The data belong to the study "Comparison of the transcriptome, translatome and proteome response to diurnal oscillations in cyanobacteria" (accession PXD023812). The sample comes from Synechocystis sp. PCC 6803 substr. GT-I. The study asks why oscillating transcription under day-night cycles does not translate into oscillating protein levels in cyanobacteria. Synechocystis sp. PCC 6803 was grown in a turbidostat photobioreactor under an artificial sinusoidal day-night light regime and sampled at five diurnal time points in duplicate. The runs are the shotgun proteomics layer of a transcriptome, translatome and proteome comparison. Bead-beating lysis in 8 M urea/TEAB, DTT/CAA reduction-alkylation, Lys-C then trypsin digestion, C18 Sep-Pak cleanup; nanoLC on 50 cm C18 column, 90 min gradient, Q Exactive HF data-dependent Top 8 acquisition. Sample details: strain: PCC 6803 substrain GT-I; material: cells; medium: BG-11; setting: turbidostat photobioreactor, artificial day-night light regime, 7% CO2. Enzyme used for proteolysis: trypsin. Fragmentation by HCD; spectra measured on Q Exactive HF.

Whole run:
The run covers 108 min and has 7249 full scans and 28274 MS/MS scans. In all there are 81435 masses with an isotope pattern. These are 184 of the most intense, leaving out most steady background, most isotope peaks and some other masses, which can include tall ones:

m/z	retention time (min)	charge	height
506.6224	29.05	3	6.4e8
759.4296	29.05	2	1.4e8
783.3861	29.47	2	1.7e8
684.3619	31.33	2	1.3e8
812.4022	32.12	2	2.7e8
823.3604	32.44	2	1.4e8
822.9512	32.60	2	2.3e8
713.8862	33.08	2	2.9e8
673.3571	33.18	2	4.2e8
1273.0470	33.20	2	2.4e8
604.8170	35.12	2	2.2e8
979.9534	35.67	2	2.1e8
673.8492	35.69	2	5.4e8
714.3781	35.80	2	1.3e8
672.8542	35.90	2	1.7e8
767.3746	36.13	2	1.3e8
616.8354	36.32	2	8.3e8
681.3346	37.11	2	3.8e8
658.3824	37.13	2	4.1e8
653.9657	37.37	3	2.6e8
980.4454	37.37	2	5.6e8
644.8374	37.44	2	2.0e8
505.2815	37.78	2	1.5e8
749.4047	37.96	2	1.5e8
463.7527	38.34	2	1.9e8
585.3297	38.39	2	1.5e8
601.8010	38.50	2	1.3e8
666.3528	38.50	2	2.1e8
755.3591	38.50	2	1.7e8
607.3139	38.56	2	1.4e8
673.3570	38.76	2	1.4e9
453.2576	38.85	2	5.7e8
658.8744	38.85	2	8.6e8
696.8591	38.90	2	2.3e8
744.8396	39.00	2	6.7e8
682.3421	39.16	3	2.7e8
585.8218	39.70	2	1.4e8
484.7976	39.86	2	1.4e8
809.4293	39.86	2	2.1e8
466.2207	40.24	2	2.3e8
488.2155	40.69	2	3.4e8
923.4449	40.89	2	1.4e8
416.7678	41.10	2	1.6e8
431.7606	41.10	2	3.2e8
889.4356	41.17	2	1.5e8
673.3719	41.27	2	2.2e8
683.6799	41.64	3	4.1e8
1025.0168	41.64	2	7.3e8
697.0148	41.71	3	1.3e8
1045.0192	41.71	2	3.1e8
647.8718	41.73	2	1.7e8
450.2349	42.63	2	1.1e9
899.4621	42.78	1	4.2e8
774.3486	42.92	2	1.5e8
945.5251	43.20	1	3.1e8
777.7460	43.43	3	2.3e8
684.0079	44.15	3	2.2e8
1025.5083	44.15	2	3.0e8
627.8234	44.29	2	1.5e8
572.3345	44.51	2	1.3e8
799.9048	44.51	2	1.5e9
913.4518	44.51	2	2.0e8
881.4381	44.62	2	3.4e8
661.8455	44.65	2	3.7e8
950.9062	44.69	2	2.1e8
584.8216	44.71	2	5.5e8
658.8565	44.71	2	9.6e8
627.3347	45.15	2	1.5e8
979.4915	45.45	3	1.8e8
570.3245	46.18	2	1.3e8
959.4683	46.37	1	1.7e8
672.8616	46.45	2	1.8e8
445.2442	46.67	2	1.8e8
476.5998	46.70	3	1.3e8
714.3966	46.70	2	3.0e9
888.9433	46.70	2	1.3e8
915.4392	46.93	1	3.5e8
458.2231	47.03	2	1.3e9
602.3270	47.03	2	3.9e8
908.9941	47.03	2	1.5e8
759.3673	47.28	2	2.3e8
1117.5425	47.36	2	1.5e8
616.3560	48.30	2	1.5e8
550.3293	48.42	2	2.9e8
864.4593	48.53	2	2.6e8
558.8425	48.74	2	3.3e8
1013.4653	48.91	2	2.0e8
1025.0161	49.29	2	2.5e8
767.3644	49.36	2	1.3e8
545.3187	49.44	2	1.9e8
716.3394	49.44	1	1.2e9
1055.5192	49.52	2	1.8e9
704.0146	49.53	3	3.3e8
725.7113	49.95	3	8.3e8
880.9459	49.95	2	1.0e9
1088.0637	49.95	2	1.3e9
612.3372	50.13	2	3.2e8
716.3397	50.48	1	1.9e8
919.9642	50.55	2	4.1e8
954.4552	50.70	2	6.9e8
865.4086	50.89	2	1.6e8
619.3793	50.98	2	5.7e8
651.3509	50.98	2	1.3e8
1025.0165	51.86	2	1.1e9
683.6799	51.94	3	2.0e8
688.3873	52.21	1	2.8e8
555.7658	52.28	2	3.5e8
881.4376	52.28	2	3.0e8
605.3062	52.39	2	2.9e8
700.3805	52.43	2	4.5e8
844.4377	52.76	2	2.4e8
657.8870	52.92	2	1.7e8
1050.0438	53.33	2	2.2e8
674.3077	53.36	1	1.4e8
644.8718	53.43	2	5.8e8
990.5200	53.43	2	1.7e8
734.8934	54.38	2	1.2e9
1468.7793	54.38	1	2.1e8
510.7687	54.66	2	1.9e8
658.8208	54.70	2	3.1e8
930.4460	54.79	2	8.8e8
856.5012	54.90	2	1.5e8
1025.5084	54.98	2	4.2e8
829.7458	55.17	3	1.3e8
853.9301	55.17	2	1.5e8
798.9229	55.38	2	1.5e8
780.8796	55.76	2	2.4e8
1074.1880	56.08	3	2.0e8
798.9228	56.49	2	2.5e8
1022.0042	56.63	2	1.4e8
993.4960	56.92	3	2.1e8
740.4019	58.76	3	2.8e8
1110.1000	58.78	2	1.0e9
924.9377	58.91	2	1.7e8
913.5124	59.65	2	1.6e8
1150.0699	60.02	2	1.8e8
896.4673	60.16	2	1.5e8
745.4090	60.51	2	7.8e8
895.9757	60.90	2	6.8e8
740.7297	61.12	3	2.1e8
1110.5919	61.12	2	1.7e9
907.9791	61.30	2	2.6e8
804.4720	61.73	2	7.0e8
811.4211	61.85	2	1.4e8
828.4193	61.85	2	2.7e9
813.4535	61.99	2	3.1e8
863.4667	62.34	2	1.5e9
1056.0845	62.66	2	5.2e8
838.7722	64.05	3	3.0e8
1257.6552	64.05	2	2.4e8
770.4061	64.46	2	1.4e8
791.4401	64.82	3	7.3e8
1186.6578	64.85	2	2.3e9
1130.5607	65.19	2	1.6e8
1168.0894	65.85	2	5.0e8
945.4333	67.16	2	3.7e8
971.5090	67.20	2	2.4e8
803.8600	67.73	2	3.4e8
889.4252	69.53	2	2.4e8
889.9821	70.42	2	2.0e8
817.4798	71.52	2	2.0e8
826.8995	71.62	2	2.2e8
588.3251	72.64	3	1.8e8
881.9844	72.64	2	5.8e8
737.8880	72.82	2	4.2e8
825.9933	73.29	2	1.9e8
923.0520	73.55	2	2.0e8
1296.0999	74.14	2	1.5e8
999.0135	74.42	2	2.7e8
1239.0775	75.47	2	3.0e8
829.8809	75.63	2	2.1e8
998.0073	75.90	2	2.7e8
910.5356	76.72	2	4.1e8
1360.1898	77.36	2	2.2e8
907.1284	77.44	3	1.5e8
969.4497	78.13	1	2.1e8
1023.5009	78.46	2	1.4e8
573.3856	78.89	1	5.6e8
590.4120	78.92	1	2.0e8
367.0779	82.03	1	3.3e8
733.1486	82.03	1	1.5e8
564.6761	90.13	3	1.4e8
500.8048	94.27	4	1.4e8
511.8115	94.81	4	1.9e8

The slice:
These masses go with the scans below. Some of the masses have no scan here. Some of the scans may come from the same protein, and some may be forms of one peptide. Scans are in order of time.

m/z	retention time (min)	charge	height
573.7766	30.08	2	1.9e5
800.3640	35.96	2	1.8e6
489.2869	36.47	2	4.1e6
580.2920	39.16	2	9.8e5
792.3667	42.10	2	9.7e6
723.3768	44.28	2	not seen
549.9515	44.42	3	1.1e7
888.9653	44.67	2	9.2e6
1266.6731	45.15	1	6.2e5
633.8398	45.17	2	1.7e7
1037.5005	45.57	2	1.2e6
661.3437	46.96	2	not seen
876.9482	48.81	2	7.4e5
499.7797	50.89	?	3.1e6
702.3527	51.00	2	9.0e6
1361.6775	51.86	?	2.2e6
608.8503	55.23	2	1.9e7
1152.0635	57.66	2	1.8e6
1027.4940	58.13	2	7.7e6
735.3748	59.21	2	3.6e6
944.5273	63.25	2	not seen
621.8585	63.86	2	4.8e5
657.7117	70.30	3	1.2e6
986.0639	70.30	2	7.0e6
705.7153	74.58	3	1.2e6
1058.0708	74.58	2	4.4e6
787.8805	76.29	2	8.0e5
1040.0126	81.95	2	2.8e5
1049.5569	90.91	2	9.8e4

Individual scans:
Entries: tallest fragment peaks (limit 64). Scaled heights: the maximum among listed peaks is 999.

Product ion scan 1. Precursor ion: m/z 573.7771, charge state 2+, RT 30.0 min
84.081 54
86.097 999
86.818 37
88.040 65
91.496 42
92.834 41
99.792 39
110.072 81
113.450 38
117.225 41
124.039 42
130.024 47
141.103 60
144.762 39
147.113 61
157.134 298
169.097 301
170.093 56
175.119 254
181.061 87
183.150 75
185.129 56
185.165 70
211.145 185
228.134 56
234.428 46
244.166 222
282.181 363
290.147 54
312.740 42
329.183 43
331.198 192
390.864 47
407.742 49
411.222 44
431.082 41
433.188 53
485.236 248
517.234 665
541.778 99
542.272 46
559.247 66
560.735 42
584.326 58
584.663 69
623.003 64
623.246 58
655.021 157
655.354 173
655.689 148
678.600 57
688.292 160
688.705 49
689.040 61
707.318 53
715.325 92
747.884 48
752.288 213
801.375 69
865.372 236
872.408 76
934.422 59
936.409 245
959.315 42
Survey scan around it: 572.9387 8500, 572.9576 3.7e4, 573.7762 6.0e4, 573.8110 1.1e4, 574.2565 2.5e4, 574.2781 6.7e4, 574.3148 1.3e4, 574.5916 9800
Fragment ions: 175.12 [y1 +R]; 290.15 [y2 +D]; 623.25 [y5 +M[Oxidation]GE]; 752.29 [y6 +E]; 865.37 [y7 +I]; 433.19 [y7^2]; 936.41 [y8 +A]; 517.23 [y9^2 +P]; 211.15 [b2 +LP]; 282.18 [b3 +A]; 559.25 [y5-CH4SO]; 688.29 [y6-CH4SO]; 801.38 [y7-CH4SO]; 872.41 [y8-CH4SO]; 485.24 [y9-CH4SO^2]; 183.15 [a2]; 541.78 [precursor-CH4SO^2]; 141.10 [internal-PA-CO]; 157.13 [internal-AI-CO]; 169.10 [internal-PA]; 185.13 [internal-AI]; 411.22 [internal-PAIE]; 86.10 [immonium L/I]; 88.04 [immonium D]
Best candidate: LPAIEM[Oxidation]GEDR (99%)

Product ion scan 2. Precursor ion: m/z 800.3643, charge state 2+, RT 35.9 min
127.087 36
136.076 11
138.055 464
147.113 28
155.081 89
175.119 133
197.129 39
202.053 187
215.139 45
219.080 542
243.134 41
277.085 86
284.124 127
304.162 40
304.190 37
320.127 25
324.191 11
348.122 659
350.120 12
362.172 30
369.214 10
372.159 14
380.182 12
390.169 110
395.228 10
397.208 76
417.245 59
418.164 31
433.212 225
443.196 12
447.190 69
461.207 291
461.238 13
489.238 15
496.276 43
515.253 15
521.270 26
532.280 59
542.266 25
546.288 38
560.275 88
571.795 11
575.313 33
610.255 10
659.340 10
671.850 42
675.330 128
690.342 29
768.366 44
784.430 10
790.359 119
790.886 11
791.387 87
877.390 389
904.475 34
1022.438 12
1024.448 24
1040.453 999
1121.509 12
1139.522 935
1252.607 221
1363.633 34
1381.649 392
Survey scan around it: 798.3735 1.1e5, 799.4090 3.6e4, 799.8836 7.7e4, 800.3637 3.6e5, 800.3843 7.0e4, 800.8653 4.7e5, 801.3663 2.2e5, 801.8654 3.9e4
Fragment ions: 175.12 [y1 +R]; 304.16 [y2 +E]; 417.25 [y3 +L]; 546.29 [y4 +E]; 675.33 [y5 +E]; 790.36 [y6 +D]; 877.39 [y7 +S]; 1040.45 [y8 +Y]; 1139.52 [y9 +V]; 1252.61 [y10 +I]; 1381.65 [y11 +E]; 219.08 [b2 +AM[Oxidation]]; 348.12 [b3 +E]; 461.21 [b4 +I]; 560.28 [b5 +V]; 1022.44 [y8-H2O]; 1121.51 [y9-H2O]; 1363.63 [y11-H2O]; 155.08 [b2-CH4SO]; 284.12 [b3-CH4SO]; 397.21 [b4-CH4SO]; 443.20 [b4-H2O]; 496.28 [b5-CH4SO]; 542.27 [b5-H2O]; 659.34 [b6-CH4SO]; 320.13 [a3]; 433.21 [a4]; 532.28 [a5]; 768.37 [precursor-CH4SO^2]; 215.14 [internal-EI-CO]; 243.13 [internal-EI]; 277.09 [internal-M[Oxidation]E]; 372.16 [internal-M[Oxidation]EI-H2O]; 390.17 [internal-M[Oxidation]EI]; 489.24 [internal-M[Oxidation]EIV]; 136.08 [immonium Y]
Best candidate: AM[Oxidation]EIVYSDEELER (99%)

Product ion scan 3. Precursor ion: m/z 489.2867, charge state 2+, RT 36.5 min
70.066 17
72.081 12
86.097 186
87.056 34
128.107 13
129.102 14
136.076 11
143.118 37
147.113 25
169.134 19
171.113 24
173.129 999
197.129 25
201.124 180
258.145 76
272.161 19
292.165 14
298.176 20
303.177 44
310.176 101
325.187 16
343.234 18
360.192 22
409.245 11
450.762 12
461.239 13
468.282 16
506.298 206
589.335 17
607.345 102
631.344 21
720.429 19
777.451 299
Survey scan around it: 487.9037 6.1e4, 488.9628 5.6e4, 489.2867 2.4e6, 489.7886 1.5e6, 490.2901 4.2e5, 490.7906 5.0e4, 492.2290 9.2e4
Fragment ions: 147.11 [y1 +K]; 310.18 [y2 +Y]; 409.25 [y3 +V]; 506.30 [y4 +P]; 607.35 [y5 +T]; 720.43 [y6 +I]; 777.45 [y7 +G]; 201.12 [b2 +SL]; 258.15 [b3 +G]; 129.10 [y1-H2O]; 292.17 [y2-H2O]; 589.34 [y5-H2O]; 173.13 [a2]; 143.12 [internal-LG-CO]; 169.13 [internal-PV-CO]; 171.11 [internal-LG]; 197.13 [internal-PV]; 272.16 [internal-GIT]; 298.18 [internal-TPV]; 360.19 [internal-PVY]; 461.24 [internal-TPVY]; 70.07 [immonium P]; 72.08 [immonium V]; 86.10 [immonium L/I]; 136.08 [immonium Y]
Best candidate: SLGITPVYK (99%)

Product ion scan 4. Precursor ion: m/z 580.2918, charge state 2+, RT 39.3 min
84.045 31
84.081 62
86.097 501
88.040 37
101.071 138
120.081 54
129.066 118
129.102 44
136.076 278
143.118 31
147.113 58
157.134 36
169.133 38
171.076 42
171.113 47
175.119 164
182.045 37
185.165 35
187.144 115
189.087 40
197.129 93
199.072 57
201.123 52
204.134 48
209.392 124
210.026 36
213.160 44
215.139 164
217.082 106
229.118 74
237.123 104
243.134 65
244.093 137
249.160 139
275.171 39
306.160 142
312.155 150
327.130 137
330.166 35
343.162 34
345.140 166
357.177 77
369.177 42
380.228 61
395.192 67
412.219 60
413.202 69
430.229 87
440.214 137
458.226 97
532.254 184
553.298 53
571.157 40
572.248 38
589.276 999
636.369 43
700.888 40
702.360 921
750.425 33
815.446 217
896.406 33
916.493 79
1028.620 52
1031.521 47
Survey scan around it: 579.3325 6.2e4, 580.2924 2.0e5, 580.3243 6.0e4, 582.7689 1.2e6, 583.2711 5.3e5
Fragment ions: 175.12 [y1 +R]; 306.16 [y2 +M]; 532.25 [y4 +PE]; 589.28 [y5 +G]; 702.36 [y6 +L]; 815.45 [y7 +L]; 916.49 [y8 +T]; 1031.52 [y9 +D]; 129.07 [b2 +GA]; 244.09 [b3 +D]; 345.14 [b4 +T]; 458.23 [b5 +L]; 572.25 [y5-NH3]; 327.13 [b4-H2O]; 440.21 [b5-H2O]; 553.30 [b6-H2O]; 101.07 [a2]; 430.23 [a5]; 143.12 [internal-LG-CO]; 171.11 [internal-LG]; 187.14 [internal-TL-CO]; 189.09 [internal-DT-CO]; 197.13 [internal-TL-H2O]; 199.07 [internal-DT-H2O]; 215.14 [internal-TL]; 217.08 [internal-DT]; 312.16 [internal-DTL-H2O]; 330.17 [internal-DTL]; 84.05 [immonium E-H2O]; 86.10 [immonium L/I]; 88.04 [immonium D]
Best candidate: GADTLLGPEMR (99%)

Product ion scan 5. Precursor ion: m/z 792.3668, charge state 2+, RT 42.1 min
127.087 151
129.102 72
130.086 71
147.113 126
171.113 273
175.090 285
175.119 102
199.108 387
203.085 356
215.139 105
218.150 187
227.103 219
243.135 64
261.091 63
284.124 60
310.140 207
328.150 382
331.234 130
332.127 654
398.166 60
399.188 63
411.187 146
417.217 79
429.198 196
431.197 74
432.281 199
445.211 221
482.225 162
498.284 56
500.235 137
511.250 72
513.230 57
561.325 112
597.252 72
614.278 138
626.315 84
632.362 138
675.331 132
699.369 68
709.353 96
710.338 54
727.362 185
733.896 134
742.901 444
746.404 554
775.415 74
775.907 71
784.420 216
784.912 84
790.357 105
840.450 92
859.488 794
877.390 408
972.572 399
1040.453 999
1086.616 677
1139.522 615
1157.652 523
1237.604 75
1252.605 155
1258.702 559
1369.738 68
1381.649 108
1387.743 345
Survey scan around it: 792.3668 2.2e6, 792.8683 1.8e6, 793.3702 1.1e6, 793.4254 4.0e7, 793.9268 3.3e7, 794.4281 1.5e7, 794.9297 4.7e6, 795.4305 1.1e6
Against scan 2, the neutral mass is about 15.99 Da lighter. Shared peaks include that scan's y1, y5, y6, y7, y8, y9, y10 and y11. Moved by the same mass: that scan's b2 to 203.09, b3 to 332.13, b4 to 445.21.
Fragment ions: 175.12 [y1 +R]; 675.33 [y5]; 790.36 [y6 +D]; 877.39 [y7 +S]; 1040.45 [y8 +Y]; 1139.52 [y9 +V]; 1252.61 [y10 +I]; 1381.65 [y11 +E]; 203.09 [b2 +AM]; 332.13 [b3 +E]; 445.21 [b4 +I]; 175.09 [a2]; 417.22 [a4]
Best candidate: AMEIVYSDEELER (99%)

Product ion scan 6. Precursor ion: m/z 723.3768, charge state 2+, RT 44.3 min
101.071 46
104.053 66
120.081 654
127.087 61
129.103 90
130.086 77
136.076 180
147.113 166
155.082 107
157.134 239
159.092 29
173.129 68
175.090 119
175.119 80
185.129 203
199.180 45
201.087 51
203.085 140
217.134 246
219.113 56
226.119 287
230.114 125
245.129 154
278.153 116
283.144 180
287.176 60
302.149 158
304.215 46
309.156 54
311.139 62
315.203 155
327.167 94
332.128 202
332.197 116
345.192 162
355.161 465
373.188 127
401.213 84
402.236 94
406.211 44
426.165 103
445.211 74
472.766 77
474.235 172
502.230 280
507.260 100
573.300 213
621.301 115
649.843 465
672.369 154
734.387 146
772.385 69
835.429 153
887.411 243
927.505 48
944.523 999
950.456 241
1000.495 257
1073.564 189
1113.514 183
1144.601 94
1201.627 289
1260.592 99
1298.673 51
Fragment ions: 147.11 [y1 +K]; 278.15 [y2 +M]; 406.21 [y3 +Q]; 507.26 [y4 +T]; 621.30 [y5 +N]; 734.39 [y6 +L]; 944.52 [y8 +PI]; 472.77 [y8^2]; 1073.56 [y9 +E]; 1144.60 [y10 +A]; 1201.63 [y11 +G]; 1298.67 [y12 +P]; 649.84 [y12^2]; 245.13 [b2 +FP]; 302.15 [b3 +G]; 373.19 [b4 +A]; 502.23 [b5 +E]; 129.10 [y1-H2O]; 130.09 [y1-NH3]; 927.51 [y8-NH3]; 217.13 [a2]; 345.19 [a4]; 474.24 [a5]; 127.09 [internal-PG-CO]; 155.08 [internal-PG]; 201.09 [internal-AE]; 226.12 [internal-PGA]; 230.11 [internal-TQ]; 355.16 [internal-PGAE]; 101.07 [immonium Q]; 104.05 [immonium M]; 120.08 [immonium F]
Best candidate: FPGAEPILNTQMK (99%)
Looks chimeric with: LAFYDYVGNSPAK, charge 2, m/z 722.86; its peaks: 185.13 [b2]; 315.20 [y3]; 332.20 [b3]; 402.24 [y4]; 573.30 [y6]; 672.37 [y7]; 835.43 [y8]; 950.46 [y9]; 1113.51 [y10]; 1260.59 [y11]

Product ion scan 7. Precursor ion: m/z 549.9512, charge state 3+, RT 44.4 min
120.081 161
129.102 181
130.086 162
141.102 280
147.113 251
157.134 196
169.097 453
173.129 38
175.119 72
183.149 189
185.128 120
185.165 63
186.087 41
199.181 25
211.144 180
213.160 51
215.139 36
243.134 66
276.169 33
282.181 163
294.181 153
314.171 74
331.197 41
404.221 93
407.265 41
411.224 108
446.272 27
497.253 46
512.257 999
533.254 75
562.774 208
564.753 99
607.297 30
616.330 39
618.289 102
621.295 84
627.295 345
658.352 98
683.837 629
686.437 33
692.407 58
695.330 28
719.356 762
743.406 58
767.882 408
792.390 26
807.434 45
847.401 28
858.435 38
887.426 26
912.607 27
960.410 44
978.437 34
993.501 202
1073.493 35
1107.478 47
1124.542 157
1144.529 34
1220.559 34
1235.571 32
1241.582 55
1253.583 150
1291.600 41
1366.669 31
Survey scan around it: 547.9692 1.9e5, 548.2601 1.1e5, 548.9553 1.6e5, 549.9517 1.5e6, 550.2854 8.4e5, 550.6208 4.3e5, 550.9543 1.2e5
Against scan 1, this peptide measures about 501.29 Da heavier. The peaks in common include scan 1's b2 and b3. Moved by the same mass, divided by the ion's charge: that scan's y5 to 1124.54 (y9 here), y6 to 1253.58 (y10 here), y7 to 1366.67 (y11 here), y7^2 to 683.84 (y11^2 here), y9^2 to 767.88 (y13^2 here).
Fragment ions: 147.11 [y1 +K]; 294.18 [y2 +F]; 407.27 [y3 +L]; 692.41 [y5 +RE]; 807.43 [y6 +D]; 404.22 [y6^2]; 993.50 [y8 +GE]; 497.25 [y8^2]; 1124.54 [y9 +M]; 562.77 [y9^2]; 1253.58 [y10 +E]; 627.30 [y10^2]; 1366.67 [y11 +I]; 683.84 [y11^2]; 719.36 [y12^2 +A]; 767.88 [y13^2 +P]; 512.26 [y13^3]; 211.14 [b2 +LP]; 282.18 [b3 +A]; 1241.58 [b11]; 621.30 [b11^2]; 129.10 [y1-H2O]; 130.09 [y1-NH3]; 276.17 [y2-H2O]; 1235.57 [y10-H2O]; 618.29 [y10-H2O^2]; 183.15 [a2]; 141.10 [internal-PA-CO]; 157.13 [internal-AI-CO]; 169.10 [internal-PA]; 185.13 [internal-AI]; 215.14 [internal-IE-CO]; 243.13 [internal-IE]; 314.17 [internal-AIE]; 411.22 [internal-PAIE]; 120.08 [immonium F]
Best candidate: LPAIEMGEDRELFK (99%)

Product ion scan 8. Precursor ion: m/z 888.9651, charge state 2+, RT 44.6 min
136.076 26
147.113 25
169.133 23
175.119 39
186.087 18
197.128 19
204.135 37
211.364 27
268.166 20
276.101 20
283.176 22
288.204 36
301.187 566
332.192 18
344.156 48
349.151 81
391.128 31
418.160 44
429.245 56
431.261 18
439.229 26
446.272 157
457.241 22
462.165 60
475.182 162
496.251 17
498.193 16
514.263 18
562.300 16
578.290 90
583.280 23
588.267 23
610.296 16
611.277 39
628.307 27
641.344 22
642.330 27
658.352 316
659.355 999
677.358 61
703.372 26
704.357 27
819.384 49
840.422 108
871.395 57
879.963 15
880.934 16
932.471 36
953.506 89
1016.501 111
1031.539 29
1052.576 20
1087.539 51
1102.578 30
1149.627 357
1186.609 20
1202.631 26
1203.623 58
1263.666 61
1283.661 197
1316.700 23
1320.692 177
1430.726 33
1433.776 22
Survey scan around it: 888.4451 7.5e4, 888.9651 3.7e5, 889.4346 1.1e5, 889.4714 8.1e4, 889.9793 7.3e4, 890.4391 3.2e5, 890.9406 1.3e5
Fragment ions: 175.12 [y1 +R]; 578.29 [y6]; 677.36 [y7 +V]; 840.42 [y8 +Y]; 953.51 [y9 +L]; 1052.58 [y10 +V]; 1149.63 [y11 +P]; 1263.67 [y12 +N]; 1320.69 [y13 +G]; 1433.78 [y14 +I]; 344.16 [b5]; 457.24 [b6 +I]; 514.26 [b7 +G]; 628.31 [b8 +N]; 439.23 [b6-H2O]; 496.25 [b7-H2O]; 610.30 [b8-H2O]; 611.28 [b8-NH3]; 429.25 [a6]; 879.96 [precursor-H2O^2]; 169.13 [internal-PV-CO]; 197.13 [internal-PV]; 136.08 [immonium Y]
Best candidate: AGASGIGNPVLYVGSTTGR (99%)
Looks chimeric with: QGYFPVAPTDTAQDIR, charge 2, m/z 889.94; its peaks: 186.09 [b2]; 288.20 [y2]; 349.15 [b3]; 703.37 [y6]; 1016.50 [y9]; 1087.54 [y10]; 1186.61 [y11]; 1283.66 [y12]; 1430.73 [y13]

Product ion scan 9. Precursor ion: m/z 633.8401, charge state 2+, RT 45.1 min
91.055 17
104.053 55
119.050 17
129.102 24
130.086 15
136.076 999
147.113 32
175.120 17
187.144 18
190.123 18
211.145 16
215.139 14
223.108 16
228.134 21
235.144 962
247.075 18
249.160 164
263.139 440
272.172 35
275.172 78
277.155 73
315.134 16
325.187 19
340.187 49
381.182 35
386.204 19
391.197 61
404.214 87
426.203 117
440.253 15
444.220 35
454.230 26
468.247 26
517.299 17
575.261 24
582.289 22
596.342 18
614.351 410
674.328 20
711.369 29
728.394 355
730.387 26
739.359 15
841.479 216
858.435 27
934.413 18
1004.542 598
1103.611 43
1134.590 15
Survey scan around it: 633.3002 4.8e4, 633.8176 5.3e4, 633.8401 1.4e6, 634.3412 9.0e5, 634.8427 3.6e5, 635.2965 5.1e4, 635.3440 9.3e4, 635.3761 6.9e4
Fragment ions: 147.11 [y1 +K]; 275.17 [y3 +GA]; 404.21 [y4 +E]; 517.30 [y5 +L]; 614.35 [y6 +P]; 728.39 [y7 +N]; 841.48 [y8 +L]; 1004.54 [y9 +Y]; 1103.61 [y10 +V]; 263.14 [b2 +YV]; 426.20 [b3 +Y]; 129.10 [y1-H2O]; 130.09 [y1-NH3]; 386.20 [y4-H2O]; 596.34 [y6-H2O]; 711.37 [y7-NH3]; 235.14 [a2]; 211.15 [internal-PL]; 228.13 [internal-LN]; 249.16 [internal-YL-CO]; 277.16 [internal-YL]; 325.19 [internal-LNP]; 340.19 [internal-PLE]; 391.20 [internal-YLN]; 454.23 [internal-NPLE]; 468.25 [internal-PLEGA]; 136.08 [immonium Y]
Best candidate: YVYLNPLEGAK (99%)
Looks chimeric with: SYTADDGSAVEMVMPGDR, charge 3, m/z 634.27; its peaks: 175.12 [y1]; 444.22 [y4]; 575.26 [y5]; 674.33 [y6]; 934.41 [y8]

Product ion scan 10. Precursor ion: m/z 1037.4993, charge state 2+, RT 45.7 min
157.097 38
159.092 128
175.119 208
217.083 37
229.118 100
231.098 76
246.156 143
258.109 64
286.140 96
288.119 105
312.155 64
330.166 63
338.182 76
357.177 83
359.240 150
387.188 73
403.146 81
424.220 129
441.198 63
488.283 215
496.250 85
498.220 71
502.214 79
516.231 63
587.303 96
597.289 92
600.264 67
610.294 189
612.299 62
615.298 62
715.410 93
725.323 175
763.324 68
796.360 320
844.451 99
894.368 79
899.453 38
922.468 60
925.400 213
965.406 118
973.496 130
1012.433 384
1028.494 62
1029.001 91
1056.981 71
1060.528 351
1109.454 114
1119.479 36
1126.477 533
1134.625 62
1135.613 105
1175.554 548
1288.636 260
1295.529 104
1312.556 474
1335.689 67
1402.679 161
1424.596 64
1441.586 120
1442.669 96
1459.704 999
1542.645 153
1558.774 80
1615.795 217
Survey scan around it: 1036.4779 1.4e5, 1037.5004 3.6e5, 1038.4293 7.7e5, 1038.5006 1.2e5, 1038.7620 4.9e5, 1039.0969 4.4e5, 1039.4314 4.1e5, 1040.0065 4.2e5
Fragment ions: 175.12 [y1 +R]; 246.16 [y2 +A]; 359.24 [y3 +L]; 488.28 [y4 +E]; 715.41 [y6 +NI]; 844.45 [y7 +E]; 973.50 [y8 +E]; 1060.53 [y9 +S]; 1175.55 [y10 +D]; 1288.64 [y11 +L]; 1402.68 [y12 +N]; 1459.70 [y13 +G]; 1558.77 [y14 +V]; 1615.80 [y15 +G]; 229.12 [b2 +LD]; 330.17 [b3 +T]; 516.23 [b5 +EG]; 615.30 [b6 +V]; 899.45 [b9 +GNL]; 1442.67 [y13-NH3]; 312.16 [b3-H2O]; 441.20 [b4-H2O]; 498.22 [b5-H2O]; 597.29 [b6-H2O]; 587.30 [a6]; 1028.49 [precursor-H2O^2]; 217.08 [internal-DT]; 231.10 [internal-TE]; 288.12 [internal-TEG]; 387.19 [internal-TEGV]; 403.15 [internal-DTEG]; 1029.00 [precursor-H2O^2 isotope]
Best candidate: LDTEGVGNLDSEENIELAR (99%)
Looks chimeric with: VGEAGADYMAATADTM[Oxidation]TEWNSEADNSAYR, charge 3, m/z 1038.43; its peaks: 157.10 [b2]; 286.14 [b3]; 338.18 [y2]; 357.18 [b4]; 496.25 [y4]; 600.26 [b7]; 610.29 [y5]; 725.32 [y6]; 763.32 [b8]; 796.36 [y7]; 894.37 [b9]; 925.40 [y8]; 965.41 [b10]; 1012.43 [y9]; 1126.48 [y10]; 1312.56 [y11]; 1424.60 [b15]; 1542.65 [y13]

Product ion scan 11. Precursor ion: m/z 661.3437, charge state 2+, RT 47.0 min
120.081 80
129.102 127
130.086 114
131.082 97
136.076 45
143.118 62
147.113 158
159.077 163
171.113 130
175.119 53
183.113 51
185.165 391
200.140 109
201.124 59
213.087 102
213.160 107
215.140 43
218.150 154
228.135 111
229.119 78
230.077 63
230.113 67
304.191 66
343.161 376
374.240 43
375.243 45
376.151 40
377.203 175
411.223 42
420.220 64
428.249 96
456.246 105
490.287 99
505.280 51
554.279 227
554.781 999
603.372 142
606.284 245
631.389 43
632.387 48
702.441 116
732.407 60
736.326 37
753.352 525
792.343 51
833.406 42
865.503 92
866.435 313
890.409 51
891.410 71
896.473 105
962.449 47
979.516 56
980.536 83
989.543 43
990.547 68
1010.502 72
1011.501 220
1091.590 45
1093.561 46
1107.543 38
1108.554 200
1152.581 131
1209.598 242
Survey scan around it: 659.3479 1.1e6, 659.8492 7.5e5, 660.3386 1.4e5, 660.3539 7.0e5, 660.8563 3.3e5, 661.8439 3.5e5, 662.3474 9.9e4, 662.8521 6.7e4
Fragment ions: 175.12 [y1 +R]; 420.22 [y4 +SAS]; 606.28 [y6 +GE]; 753.35 [y7 +F]; 866.44 [y8 +L]; 979.52 [y9 +L]; 1093.56 [y10 +N]; 229.12 [b2 +LD]; 343.16 [b3 +N]; 456.25 [b4 +L]; 736.33 [y7-NH3]; 201.12 [a2]; 428.25 [a4]; 120.08 [immonium F]
Best candidate: LDNLLFGESASR (99%)
Looks chimeric with: LGGDDYVLLTEK, charge 2, m/z 661.85; its peaks: 147.11 [y1]; 171.11 [b2]; 228.14 [b3]; 377.20 [y3]; 490.29 [y4]; 603.37 [y5]; 702.44 [y6]; 833.41 [b8]; 865.50 [y7]; 980.54 [y8]; 1152.58 [y10]; 1209.60 [y11]

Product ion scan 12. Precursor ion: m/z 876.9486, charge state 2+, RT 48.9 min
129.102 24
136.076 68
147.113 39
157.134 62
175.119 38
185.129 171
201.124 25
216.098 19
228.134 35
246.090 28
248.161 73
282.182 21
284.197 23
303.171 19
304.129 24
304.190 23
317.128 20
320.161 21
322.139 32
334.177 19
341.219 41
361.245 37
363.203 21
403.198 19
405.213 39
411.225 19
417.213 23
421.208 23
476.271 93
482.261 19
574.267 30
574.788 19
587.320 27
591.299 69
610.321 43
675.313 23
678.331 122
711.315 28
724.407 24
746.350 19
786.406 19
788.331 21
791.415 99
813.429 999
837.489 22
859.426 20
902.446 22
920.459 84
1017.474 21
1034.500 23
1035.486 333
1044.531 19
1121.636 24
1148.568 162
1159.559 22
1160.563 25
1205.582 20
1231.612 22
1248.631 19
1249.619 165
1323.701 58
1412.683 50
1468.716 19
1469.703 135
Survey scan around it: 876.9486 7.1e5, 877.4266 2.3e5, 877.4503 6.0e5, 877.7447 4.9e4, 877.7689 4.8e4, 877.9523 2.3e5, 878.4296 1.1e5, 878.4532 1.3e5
Fragment ions: 147.11 [y1 +K]; 248.16 [y2 +T]; 361.25 [y3 +I]; 476.27 [y4 +D]; 591.30 [y5 +N[Deamidated]]; 678.33 [y6 +S]; 791.42 [y7 +I]; 920.46 [y8 +E]; 1035.49 [y9 +N[Deamidated]]; 1148.57 [y10 +L]; 574.79 [y10^2]; 1249.62 [y11 +T]; 1412.68 [y12 +Y]; 1469.70 [y13 +G]; 185.13 [b2 +LA]; 284.20 [b3 +V]; 341.22 [b4 +G]; 129.10 [y1-H2O]; 574.27 [y5-NH3]; 902.45 [y8-H2O]; 1017.47 [y9-H2O]; 1231.61 [y11-H2O]; 587.32 [b6-H2O]; 157.13 [a2]; 201.12 [internal-IS]; 228.13 [internal-AVG]; 304.13 [internal-GYT-H2O]; 320.16 [internal-VGY]; 322.14 [internal-GYT]; 421.21 [internal-VGYT]; 136.08 [immonium Y]
Best candidate: LAVGYTLN[Deamidated]EISN[Deamidated]DITK (99%)

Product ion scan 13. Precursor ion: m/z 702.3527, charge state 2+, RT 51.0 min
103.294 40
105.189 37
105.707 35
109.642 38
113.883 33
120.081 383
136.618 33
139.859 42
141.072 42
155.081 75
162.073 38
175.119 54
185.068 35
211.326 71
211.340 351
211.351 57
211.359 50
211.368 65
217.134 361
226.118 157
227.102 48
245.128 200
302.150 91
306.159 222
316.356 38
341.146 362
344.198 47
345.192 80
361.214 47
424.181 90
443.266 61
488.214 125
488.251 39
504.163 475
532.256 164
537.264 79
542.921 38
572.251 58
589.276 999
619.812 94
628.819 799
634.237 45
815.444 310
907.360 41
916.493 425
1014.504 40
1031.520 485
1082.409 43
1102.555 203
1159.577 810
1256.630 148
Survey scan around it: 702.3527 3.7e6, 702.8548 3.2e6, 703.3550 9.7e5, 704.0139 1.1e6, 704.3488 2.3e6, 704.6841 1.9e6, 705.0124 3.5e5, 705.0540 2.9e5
Relative to scan 4, the neutral mass is about 244.12 Da heavier. Shared peaks include scan 4's y1, y2, y4, y5, y8 and y9. Shifted by that mass: scan 4's b3 to 488.21 (b5 here).
Fragment ions: 175.12 [y1 +R]; 306.16 [y2 +M]; 532.26 [y4 +PE]; 589.28 [y5 +G]; 916.49 [y8 +TLL]; 1031.52 [y9 +D]; 1102.56 [y10 +A]; 1159.58 [y11 +G]; 1256.63 [y12 +P]; 628.82 [y12^2]; 245.13 [b2 +FP]; 302.15 [b3 +G]; 488.21 [b5 +AD]; 572.25 [y5-NH3]; 619.81 [y12-H2O^2]; 217.13 [a2]; 155.08 [internal-PG]; 226.12 [internal-PGA]; 227.10 [internal-PE]; 341.15 [internal-PGAD]; 120.08 [immonium F]
Best candidate: FPGADTLLGPEMR (99%)

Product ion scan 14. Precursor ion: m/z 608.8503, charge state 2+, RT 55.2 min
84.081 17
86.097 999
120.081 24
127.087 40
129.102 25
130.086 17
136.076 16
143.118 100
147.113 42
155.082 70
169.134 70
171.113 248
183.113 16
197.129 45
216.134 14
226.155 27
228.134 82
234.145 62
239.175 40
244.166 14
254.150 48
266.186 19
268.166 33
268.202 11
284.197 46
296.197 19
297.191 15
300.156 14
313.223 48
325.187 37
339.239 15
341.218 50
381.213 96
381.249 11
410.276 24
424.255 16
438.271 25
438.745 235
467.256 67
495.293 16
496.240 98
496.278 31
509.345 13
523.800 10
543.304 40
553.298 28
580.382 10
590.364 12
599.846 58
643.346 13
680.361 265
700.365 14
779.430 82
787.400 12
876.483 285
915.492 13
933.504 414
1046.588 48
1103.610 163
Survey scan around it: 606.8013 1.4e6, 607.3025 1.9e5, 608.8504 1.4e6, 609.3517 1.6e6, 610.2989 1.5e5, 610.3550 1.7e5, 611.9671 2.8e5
Fragment ions: 147.11 [y1 +K]; 234.15 [y2 +S]; 381.21 [y3 +F]; 496.24 [y4 +D]; 680.36 [y6 +AL]; 779.43 [y7 +V]; 876.48 [y8 +P]; 438.75 [y8^2]; 933.50 [y9 +G]; 467.26 [y9^2]; 1046.59 [y10 +L]; 523.80 [y10^2]; 1103.61 [y11 +G]; 171.11 [b2 +IG]; 284.20 [b3 +L]; 341.22 [b4 +G]; 438.27 [b5 +P]; 129.10 [y1-H2O]; 130.09 [y1-NH3]; 216.13 [y2-H2O]; 915.49 [y9-H2O]; 543.30 [y11-H2O^2]; 266.19 [b3-H2O]; 590.36 [b7-H2O]; 143.12 [a2]; 313.22 [a4]; 410.28 [a5]; 599.85 [precursor-H2O^2]; 127.09 [internal-GP-CO]; 155.08 [internal-GP]; 169.13 [internal-PV-CO]; 197.13 [internal-PV]; 228.13 [internal-GLG]; 254.15 [internal-GPV]; 268.17 [internal-LGP]; 300.16 [internal-ALD]; 325.19 [internal-GLGP]; 381.25 [internal-PVAL]; 496.28 [internal-PVALD]; 643.35 [internal-PVALDF]; 84.08 [immonium K-NH3]; 86.10 [immonium L/I]; 120.08 [immonium F]
Best candidate: IGLGPVALDFSK (99%)

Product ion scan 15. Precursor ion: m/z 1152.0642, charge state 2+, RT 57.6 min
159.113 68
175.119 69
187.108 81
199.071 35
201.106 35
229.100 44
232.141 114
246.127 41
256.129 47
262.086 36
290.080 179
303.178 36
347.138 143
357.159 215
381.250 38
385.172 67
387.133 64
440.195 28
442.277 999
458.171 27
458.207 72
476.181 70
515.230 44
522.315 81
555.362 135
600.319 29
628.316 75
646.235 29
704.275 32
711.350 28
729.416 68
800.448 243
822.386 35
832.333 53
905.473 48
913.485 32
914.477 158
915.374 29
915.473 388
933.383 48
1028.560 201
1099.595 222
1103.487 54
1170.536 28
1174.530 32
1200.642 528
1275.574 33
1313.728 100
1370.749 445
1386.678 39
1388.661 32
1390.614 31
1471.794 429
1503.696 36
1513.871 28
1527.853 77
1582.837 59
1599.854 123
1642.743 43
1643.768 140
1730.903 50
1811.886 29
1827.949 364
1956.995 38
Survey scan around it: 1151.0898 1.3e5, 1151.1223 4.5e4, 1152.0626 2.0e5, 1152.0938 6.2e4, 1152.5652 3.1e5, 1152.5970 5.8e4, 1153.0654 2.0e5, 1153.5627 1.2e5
Fragment ions: no ion series assigned
Best candidate: none found

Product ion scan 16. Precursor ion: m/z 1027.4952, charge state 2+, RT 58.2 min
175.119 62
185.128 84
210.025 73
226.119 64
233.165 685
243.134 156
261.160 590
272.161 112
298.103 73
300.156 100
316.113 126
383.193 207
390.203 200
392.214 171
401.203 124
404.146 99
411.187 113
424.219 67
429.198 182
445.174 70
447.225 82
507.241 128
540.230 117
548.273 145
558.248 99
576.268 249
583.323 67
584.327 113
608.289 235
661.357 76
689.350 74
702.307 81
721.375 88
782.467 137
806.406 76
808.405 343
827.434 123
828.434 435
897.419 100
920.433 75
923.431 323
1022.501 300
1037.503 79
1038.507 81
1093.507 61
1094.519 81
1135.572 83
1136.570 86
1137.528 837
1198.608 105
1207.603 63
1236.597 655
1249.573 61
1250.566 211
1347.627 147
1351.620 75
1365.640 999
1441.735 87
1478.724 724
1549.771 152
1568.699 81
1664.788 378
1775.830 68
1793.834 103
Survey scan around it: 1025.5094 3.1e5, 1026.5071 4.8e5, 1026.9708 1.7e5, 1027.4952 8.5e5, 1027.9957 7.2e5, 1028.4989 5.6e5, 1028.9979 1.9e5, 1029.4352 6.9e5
Fragment ions: 392.21 [y4]; 507.24 [y5 +D]; 608.29 [y6 +T]; 721.38 [y7 +L]; 808.41 [y8 +S]; 923.43 [y9 +D]; 1022.50 [y10 +V]; 1137.53 [y11 +D]; 1236.60 [y12 +V]; 1365.64 [y13 +E]; 1478.72 [y14 +I]; 1549.77 [y15 +A]; 1664.79 [y16 +N[Deamidated]]; 1793.83 [y17 +E]; 897.42 [y17^2]; 261.16 [b2 +FL]; 390.20 [b3 +E]; 576.27 [b5 +N[Deamidated]A]; 689.35 [b6 +I]; 1347.63 [y13-H2O]; 1775.83 [y17-H2O]; 233.17 [a2]; 548.27 [a5]; 661.36 [a6]; 185.13 [internal-AI]; 243.13 [internal-LE]; 298.10 [internal-EN[Deamidated]A-H2O]; 300.16 [internal-N[Deamidated]AI]; 316.11 [internal-EN[Deamidated]A]; 429.20 [internal-LEN[Deamidated]A]
Best candidate: FLEN[Deamidated]AIEVDVDSLTDSTGK (99%)

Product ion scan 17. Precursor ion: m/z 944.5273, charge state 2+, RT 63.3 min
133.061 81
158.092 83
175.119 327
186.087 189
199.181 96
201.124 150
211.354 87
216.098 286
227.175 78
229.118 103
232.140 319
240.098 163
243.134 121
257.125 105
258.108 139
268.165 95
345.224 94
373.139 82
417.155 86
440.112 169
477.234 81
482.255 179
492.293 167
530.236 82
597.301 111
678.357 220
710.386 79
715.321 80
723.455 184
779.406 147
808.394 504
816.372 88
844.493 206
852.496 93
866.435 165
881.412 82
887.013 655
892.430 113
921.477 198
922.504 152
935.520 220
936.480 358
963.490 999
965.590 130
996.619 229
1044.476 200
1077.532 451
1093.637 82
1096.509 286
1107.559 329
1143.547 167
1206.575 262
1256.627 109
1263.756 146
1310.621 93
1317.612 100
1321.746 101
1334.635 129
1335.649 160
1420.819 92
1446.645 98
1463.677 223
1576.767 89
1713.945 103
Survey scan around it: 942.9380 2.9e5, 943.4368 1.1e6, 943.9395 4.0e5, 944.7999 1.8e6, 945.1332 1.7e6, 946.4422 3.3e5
Fragment ions: 175.12 [y1 +R]; 996.62 [y9]; 887.01 [y16^2]; 229.12 [b2 +DI]; 477.23 [b4 +FT]; 892.43 [b8]; 1713.95 [b16]; 158.09 [y1-NH3]; 1263.76 [y12-NH3]; 201.12 [a2]; 935.52 [precursor-H2O^2]
Best candidate: DIFTMGARPIAILNSLR (90%)

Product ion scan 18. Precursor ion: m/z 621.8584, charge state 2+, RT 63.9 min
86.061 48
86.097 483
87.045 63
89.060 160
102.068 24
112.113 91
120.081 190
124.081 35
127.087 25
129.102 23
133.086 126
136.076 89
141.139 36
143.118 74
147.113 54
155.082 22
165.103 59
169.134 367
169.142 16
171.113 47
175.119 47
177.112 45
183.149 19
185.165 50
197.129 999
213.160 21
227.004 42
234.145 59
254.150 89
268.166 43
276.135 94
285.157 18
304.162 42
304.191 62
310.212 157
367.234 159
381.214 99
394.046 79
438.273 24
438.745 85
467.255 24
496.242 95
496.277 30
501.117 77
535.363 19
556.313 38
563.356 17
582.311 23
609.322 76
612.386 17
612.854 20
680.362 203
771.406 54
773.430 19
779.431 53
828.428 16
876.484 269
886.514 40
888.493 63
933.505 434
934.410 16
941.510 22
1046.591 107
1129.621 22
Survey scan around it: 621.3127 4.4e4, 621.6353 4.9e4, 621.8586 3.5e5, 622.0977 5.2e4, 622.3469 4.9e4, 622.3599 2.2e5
Relative to scan 14, the neutral mass is about 26.02 Da heavier. Recurring here: that scan's y4, y6, y7, y8, y8^2, y9, y9^2 and y10. Shifted by that mass: scan 14's b2 to 197.13, b3 to 310.21, b4 to 367.23.
Fragment ions: 147.11 [y1 +K]; 234.15 [y2 +S]; 381.21 [y3 +F]; 496.24 [y4 +D]; 609.32 [y5 +L]; 680.36 [y6 +A]; 779.43 [y7 +V]; 876.48 [y8 +P]; 438.75 [y8^2]; 933.51 [y9 +G]; 467.26 [y9^2]; 1046.59 [y10 +L]; 197.13 [b2 +[Delta:H(2)C(2)]-IG]; 310.21 [b3 +L]; 367.23 [b4 +G]; 563.36 [b6 +PV]; 129.10 [y1-H2O]; 112.11 [a1]; 169.13 [a2]; 535.36 [a6]; 612.85 [precursor-H2O^2]; 127.09 [internal-GP-CO]; 143.12 [internal-GL-CO]; 155.08 [internal-GP]; 171.11 [internal-GL]; 254.15 [internal-GPV]; 268.17 [internal-LGP]; 496.28 [internal-PVALD]; 86.10 [immonium L/I]; 120.08 [immonium F]
Best candidate: [Delta:H(2)C(2)]-IGLGPVALDFSK (80%)

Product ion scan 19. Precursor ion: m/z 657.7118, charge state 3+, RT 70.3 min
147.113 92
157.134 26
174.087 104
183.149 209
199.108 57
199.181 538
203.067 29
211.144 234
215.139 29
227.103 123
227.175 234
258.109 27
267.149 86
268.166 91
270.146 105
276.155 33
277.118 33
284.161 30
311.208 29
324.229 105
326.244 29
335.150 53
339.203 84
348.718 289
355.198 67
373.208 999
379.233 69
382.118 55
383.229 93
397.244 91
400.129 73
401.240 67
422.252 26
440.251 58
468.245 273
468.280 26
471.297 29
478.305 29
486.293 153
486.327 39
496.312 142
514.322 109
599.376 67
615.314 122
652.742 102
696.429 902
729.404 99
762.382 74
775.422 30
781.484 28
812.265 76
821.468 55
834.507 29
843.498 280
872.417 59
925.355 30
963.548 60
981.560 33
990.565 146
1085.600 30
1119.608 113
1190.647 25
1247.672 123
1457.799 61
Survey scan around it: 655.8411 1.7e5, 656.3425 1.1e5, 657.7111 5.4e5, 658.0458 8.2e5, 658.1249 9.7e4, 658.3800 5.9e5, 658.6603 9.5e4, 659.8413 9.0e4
Fragment ions: 147.11 [y1 +K]; 276.16 [y2 +E]; 373.21 [y3 +P]; 486.29 [y4 +L]; 599.38 [y5 +L]; 696.43 [y6 +P]; 348.72 [y6^2]; 843.50 [y7 +F]; 422.25 [y7^2]; 990.57 [y8 +F]; 1119.61 [y9 +E]; 1190.65 [y10 +A]; 1247.67 [y11 +G]; 1457.80 [y13 +PL]; 729.40 [y13^2]; 227.18 [b2 +II]; 514.32 [b5 +STV]; 781.48 [b8 +PLG]; 981.56 [b10 +AE]; 355.20 [y3-H2O]; 468.28 [y4-H2O]; 397.24 [b4-H2O]; 496.31 [b5-H2O]; 834.51 [b9-H2O]; 963.55 [b10-H2O]; 199.18 [a2]; 486.33 [a5]; 183.15 [internal-PL-CO]; 199.11 [internal-PE-CO]; 211.14 [internal-PL]; 227.10 [internal-PE]; 258.11 [internal-GAE]; 268.17 [internal-PLG]; 277.12 [internal-EF]; 324.23 [internal-PLL]; 339.20 [internal-PLGA]; 401.24 [internal-ISTV]; 468.25 [internal-PLGAE]; 471.30 [internal-FPLL]; 615.31 [internal-PLGAEF]
Best candidate: IISTVPLGAEFFPLLPEK (99%)

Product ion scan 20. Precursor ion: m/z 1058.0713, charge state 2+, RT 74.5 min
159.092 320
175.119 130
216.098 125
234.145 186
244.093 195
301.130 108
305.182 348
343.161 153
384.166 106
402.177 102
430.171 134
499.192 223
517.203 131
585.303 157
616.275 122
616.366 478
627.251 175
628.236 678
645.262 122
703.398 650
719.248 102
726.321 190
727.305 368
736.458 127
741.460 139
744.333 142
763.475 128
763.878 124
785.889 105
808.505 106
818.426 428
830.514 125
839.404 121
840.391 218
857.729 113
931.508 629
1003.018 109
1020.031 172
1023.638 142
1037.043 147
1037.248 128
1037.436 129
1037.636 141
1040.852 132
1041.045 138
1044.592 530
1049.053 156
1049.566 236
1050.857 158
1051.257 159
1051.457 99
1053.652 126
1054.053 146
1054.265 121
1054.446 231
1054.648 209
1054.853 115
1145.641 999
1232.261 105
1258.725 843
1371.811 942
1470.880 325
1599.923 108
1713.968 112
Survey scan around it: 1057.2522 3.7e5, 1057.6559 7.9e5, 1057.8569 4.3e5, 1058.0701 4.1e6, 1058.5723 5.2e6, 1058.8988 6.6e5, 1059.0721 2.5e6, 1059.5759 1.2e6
Fragment ions: 234.15 [y2 +SK]; 305.18 [y3 +A]; 616.37 [y6 +PTI]; 703.40 [y7 +S]; 818.43 [y8 +D]; 931.51 [y9 +L]; 1044.59 [y10 +L]; 1145.64 [y11 +T]; 1258.73 [y12 +L]; 1371.81 [y13 +L]; 1470.88 [y14 +V]; 1599.92 [y15 +E]; 1713.97 [y16 +N]; 216.10 [b2 +QS]; 402.18 [b3 +W]; 645.26 [b5 +NE]; 744.33 [b6 +V]; 384.17 [b3-H2O]; 499.19 [b4-NH3]; 627.25 [b5-H2O]; 628.24 [b5-NH3]; 726.32 [b6-H2O]; 727.31 [b6-NH3]; 839.40 [b7-H2O]; 840.39 [b7-NH3]; 1049.57 [precursor-NH3^2]; 244.09 [internal-NE]; 301.13 [internal-WN]; 343.16 [internal-NEV]; 430.17 [internal-WNE]; 517.20 [internal-SWNE]; 159.09 [immonium W]
Best candidate: QSWNEVLLTLLDSPTIASK (99%)

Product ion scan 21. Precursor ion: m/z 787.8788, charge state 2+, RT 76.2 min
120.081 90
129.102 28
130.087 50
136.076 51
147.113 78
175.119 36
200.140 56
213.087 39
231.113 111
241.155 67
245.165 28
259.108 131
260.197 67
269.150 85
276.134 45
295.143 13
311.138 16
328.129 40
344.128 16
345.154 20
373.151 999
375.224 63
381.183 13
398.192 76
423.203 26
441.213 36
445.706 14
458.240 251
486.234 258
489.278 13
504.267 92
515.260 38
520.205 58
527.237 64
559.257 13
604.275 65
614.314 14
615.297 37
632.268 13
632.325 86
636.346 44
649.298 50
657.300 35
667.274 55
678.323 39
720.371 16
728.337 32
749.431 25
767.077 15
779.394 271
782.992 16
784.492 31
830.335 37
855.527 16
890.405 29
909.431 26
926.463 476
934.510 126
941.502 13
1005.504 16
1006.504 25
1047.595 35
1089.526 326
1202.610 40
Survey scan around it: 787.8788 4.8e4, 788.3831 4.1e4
Fragment ions: 147.11 [y1 +K]; 260.20 [y2 +I]; 375.22 [y3 +D]; 504.27 [y4 +E]; 632.33 [y5 +Q]; 779.39 [y6 +F]; 926.46 [y7 +F]; 1089.53 [y8 +Y]; 1202.61 [y9 +L]; 259.11 [b2 +[Gln->pyro-Glu]-QF]; 373.15 [b3 +N]; 486.23 [b4 +L]; 649.30 [b5 +Y]; 129.10 [y1-H2O]; 130.09 [y1-NH3]; 614.31 [y5-H2O]; 615.30 [y5-NH3]; 909.43 [y7-NH3]; 632.27 [b5-NH3]; 231.11 [a2]; 345.15 [a3]; 458.24 [a4]; 276.13 [internal-FQ]; 295.14 [internal-FF]; 311.14 [internal-YF]; 423.20 [internal-FFQ]; 520.21 [internal-FQED]; 120.08 [immonium F]; 136.08 [immonium Y]
Best candidate: [Gln->pyro-Glu]-QFNLYFFQEDIK (99%)

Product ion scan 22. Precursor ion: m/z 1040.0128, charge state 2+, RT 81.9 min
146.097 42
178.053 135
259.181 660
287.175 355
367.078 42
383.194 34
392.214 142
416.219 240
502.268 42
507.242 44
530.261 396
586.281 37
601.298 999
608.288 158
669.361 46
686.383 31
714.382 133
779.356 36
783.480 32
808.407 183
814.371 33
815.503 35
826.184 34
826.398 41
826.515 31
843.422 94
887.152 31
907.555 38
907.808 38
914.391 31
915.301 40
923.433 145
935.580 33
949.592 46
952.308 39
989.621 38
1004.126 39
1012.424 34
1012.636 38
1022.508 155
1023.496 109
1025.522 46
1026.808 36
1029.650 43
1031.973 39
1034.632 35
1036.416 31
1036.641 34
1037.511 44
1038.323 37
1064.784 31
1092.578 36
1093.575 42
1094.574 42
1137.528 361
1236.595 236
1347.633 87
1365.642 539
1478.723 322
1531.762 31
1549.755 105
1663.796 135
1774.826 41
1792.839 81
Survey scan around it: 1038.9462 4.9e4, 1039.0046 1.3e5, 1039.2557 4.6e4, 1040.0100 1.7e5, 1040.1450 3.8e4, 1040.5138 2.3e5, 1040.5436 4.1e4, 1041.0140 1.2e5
Against scan 16, the neutral mass is about 25.04 Da heavier. The peaks in common include scan 16's y8, y9, y10, y11, y12, y13, y14 and y15. Moved by the same mass: that scan's b5 to 601.30, b6 to 714.38.
Fragment ions: 392.21 [y4]; 507.24 [y5 +D]; 608.29 [y6 +T]; 808.41 [y8 +SL]; 923.43 [y9 +D]; 1022.51 [y10 +V]; 1137.53 [y11 +D]; 1236.60 [y12 +V]; 1365.64 [y13 +E]; 1478.72 [y14 +I]; 1549.76 [y15 +A]; 1663.80 [y16 +N]; 1792.84 [y17 +E]; 287.18 [b2 +[Delta:H(2)C(2)]-FL]; 416.22 [b3 +E]; 530.26 [b4 +N]; 601.30 [b5 +A]; 714.38 [b6 +I]; 843.42 [b7 +E]; 1774.83 [b16]; 1347.63 [y13-H2O]; 1531.76 [y15-H2O]; 826.40 [b7-NH3]; 146.10 [a1]; 259.18 [a2]; 502.27 [a4]; 686.38 [a6]
Best candidate: [Delta:H(2)C(2)]-FLENAIEVDVDSLTDSTGK (90%)

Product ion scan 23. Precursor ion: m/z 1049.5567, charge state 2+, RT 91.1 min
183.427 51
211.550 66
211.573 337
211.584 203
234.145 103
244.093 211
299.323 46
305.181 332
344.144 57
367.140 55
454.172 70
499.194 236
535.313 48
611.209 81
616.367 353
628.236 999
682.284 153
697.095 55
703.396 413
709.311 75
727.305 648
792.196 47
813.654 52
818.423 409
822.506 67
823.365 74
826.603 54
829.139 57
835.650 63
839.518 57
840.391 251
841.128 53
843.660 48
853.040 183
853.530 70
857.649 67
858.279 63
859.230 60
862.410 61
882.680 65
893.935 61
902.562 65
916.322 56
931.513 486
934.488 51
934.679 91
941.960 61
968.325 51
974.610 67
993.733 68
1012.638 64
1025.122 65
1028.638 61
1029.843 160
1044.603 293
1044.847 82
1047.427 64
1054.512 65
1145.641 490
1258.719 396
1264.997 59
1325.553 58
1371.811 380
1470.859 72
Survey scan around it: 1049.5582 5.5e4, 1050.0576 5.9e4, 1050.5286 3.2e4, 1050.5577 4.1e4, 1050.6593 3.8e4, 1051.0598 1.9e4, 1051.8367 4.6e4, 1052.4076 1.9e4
Against scan 20, this peptide measures about 17.03 Da lighter. Shared peaks include scan 20's y7, y8, y9, y10, y11, y12, y13 and y14. Shifted by that mass: that scan's b5 to 628.24, b6 to 727.31.
Fragment ions: 234.15 [y2 +SK]; 305.18 [y3 +A]; 616.37 [y6 +PTI]; 703.40 [y7 +S]; 818.42 [y8 +D]; 931.51 [y9 +L]; 1044.60 [y10 +L]; 1145.64 [y11 +T]; 1258.72 [y12 +L]; 1371.81 [y13 +L]; 1470.86 [y14 +V]; 499.19 [b4]; 628.24 [b5 +E]; 727.31 [b6 +V]; 840.39 [b7 +L]; 1054.51 [b9 +LT]; 367.14 [b3-H2O]; 611.21 [b5-NH3]; 823.37 [b7-NH3]; 244.09 [internal-NE]
Best candidate: [Gln->pyro-Glu]-QSWNEVLLTLLDSPTIASK (99%)

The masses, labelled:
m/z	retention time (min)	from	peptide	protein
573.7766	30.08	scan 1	LPAIEM[Oxidation]GEDR	carB
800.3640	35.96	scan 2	AM[Oxidation]EIVYSDEELER	carB
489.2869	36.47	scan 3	SLGITPVYK	carB
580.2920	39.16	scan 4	GADTLLGPEMR	carB
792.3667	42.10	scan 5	AMEIVYSDEELER	carB
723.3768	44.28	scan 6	FPGAEPILNTQMK	carB
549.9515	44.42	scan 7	LPAIEMGEDRELFK	carB
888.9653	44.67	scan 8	AGASGIGNPVLYVGSTTGR	purL
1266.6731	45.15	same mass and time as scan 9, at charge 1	YVYLNPLEGAK	purL
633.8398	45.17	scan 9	YVYLNPLEGAK	purL
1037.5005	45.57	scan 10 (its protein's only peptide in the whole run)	LDTEGVGNLDSEENIELAR	ssl2009 (rests on one peptide)
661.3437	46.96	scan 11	LDNLLFGESASR	purL
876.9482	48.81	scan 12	LAVGYTLN[Deamidated]EISN[Deamidated]DITK	carB
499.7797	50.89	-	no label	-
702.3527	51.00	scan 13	FPGADTLLGPEMR	carB
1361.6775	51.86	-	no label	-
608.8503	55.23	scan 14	IGLGPVALDFSK	Sll0272 protein (P74394)
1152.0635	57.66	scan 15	no label	-
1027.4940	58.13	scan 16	FLEN[Deamidated]AIEVDVDSLTDSTGK	carB
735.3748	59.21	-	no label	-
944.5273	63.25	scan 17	DIFTMGARPIAILNSLR	purL
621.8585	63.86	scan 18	[Delta:H(2)C(2)]-IGLGPVALDFSK (uncertain)	Sll0272 protein (P74394), if the peptide is right
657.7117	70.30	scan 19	IISTVPLGAEFFPLLPEK	fmt
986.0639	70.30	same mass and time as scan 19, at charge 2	IISTVPLGAEFFPLLPEK	fmt
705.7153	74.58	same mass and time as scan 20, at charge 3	QSWNEVLLTLLDSPTIASK	purL
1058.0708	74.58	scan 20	QSWNEVLLTLLDSPTIASK	purL
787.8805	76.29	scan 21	[Gln->pyro-Glu]-QFNLYFFQEDIK	Sll0272 protein (P74394)
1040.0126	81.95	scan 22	[Delta:H(2)C(2)]-FLENAIEVDVDSLTDSTGK	carB
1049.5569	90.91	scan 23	[Gln->pyro-Glu]-QSWNEVLLTLLDSPTIASK	purL

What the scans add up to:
- Scans 1, 2, 3, 4, 5, 6, 7, 12, 13, 16 and 22: 9 peptides of Carbamoyl phosphate synthase large chain (carB, Q55756). These scans cover residues 120-133, 327-342, 367-379, 518-526, 731-743, 762-780 and 908-920 of its 1081 residues.
- Scans 8, 9, 11, 17, 20 and 23: 5 peptides of Phosphoribosylformylglycinamidine synthase subunit PurL (purL, P72644). These scans cover residues 114-130, 194-212, 411-429, 482-492 and 688-699 of its 768 residues.
- Scans 14 and 21: 2 peptides of Sll0272 protein (sll0272, P74394). These scans cover residues 57-68 and 97-108 of its 157 residues. Scan 18 may belong here too.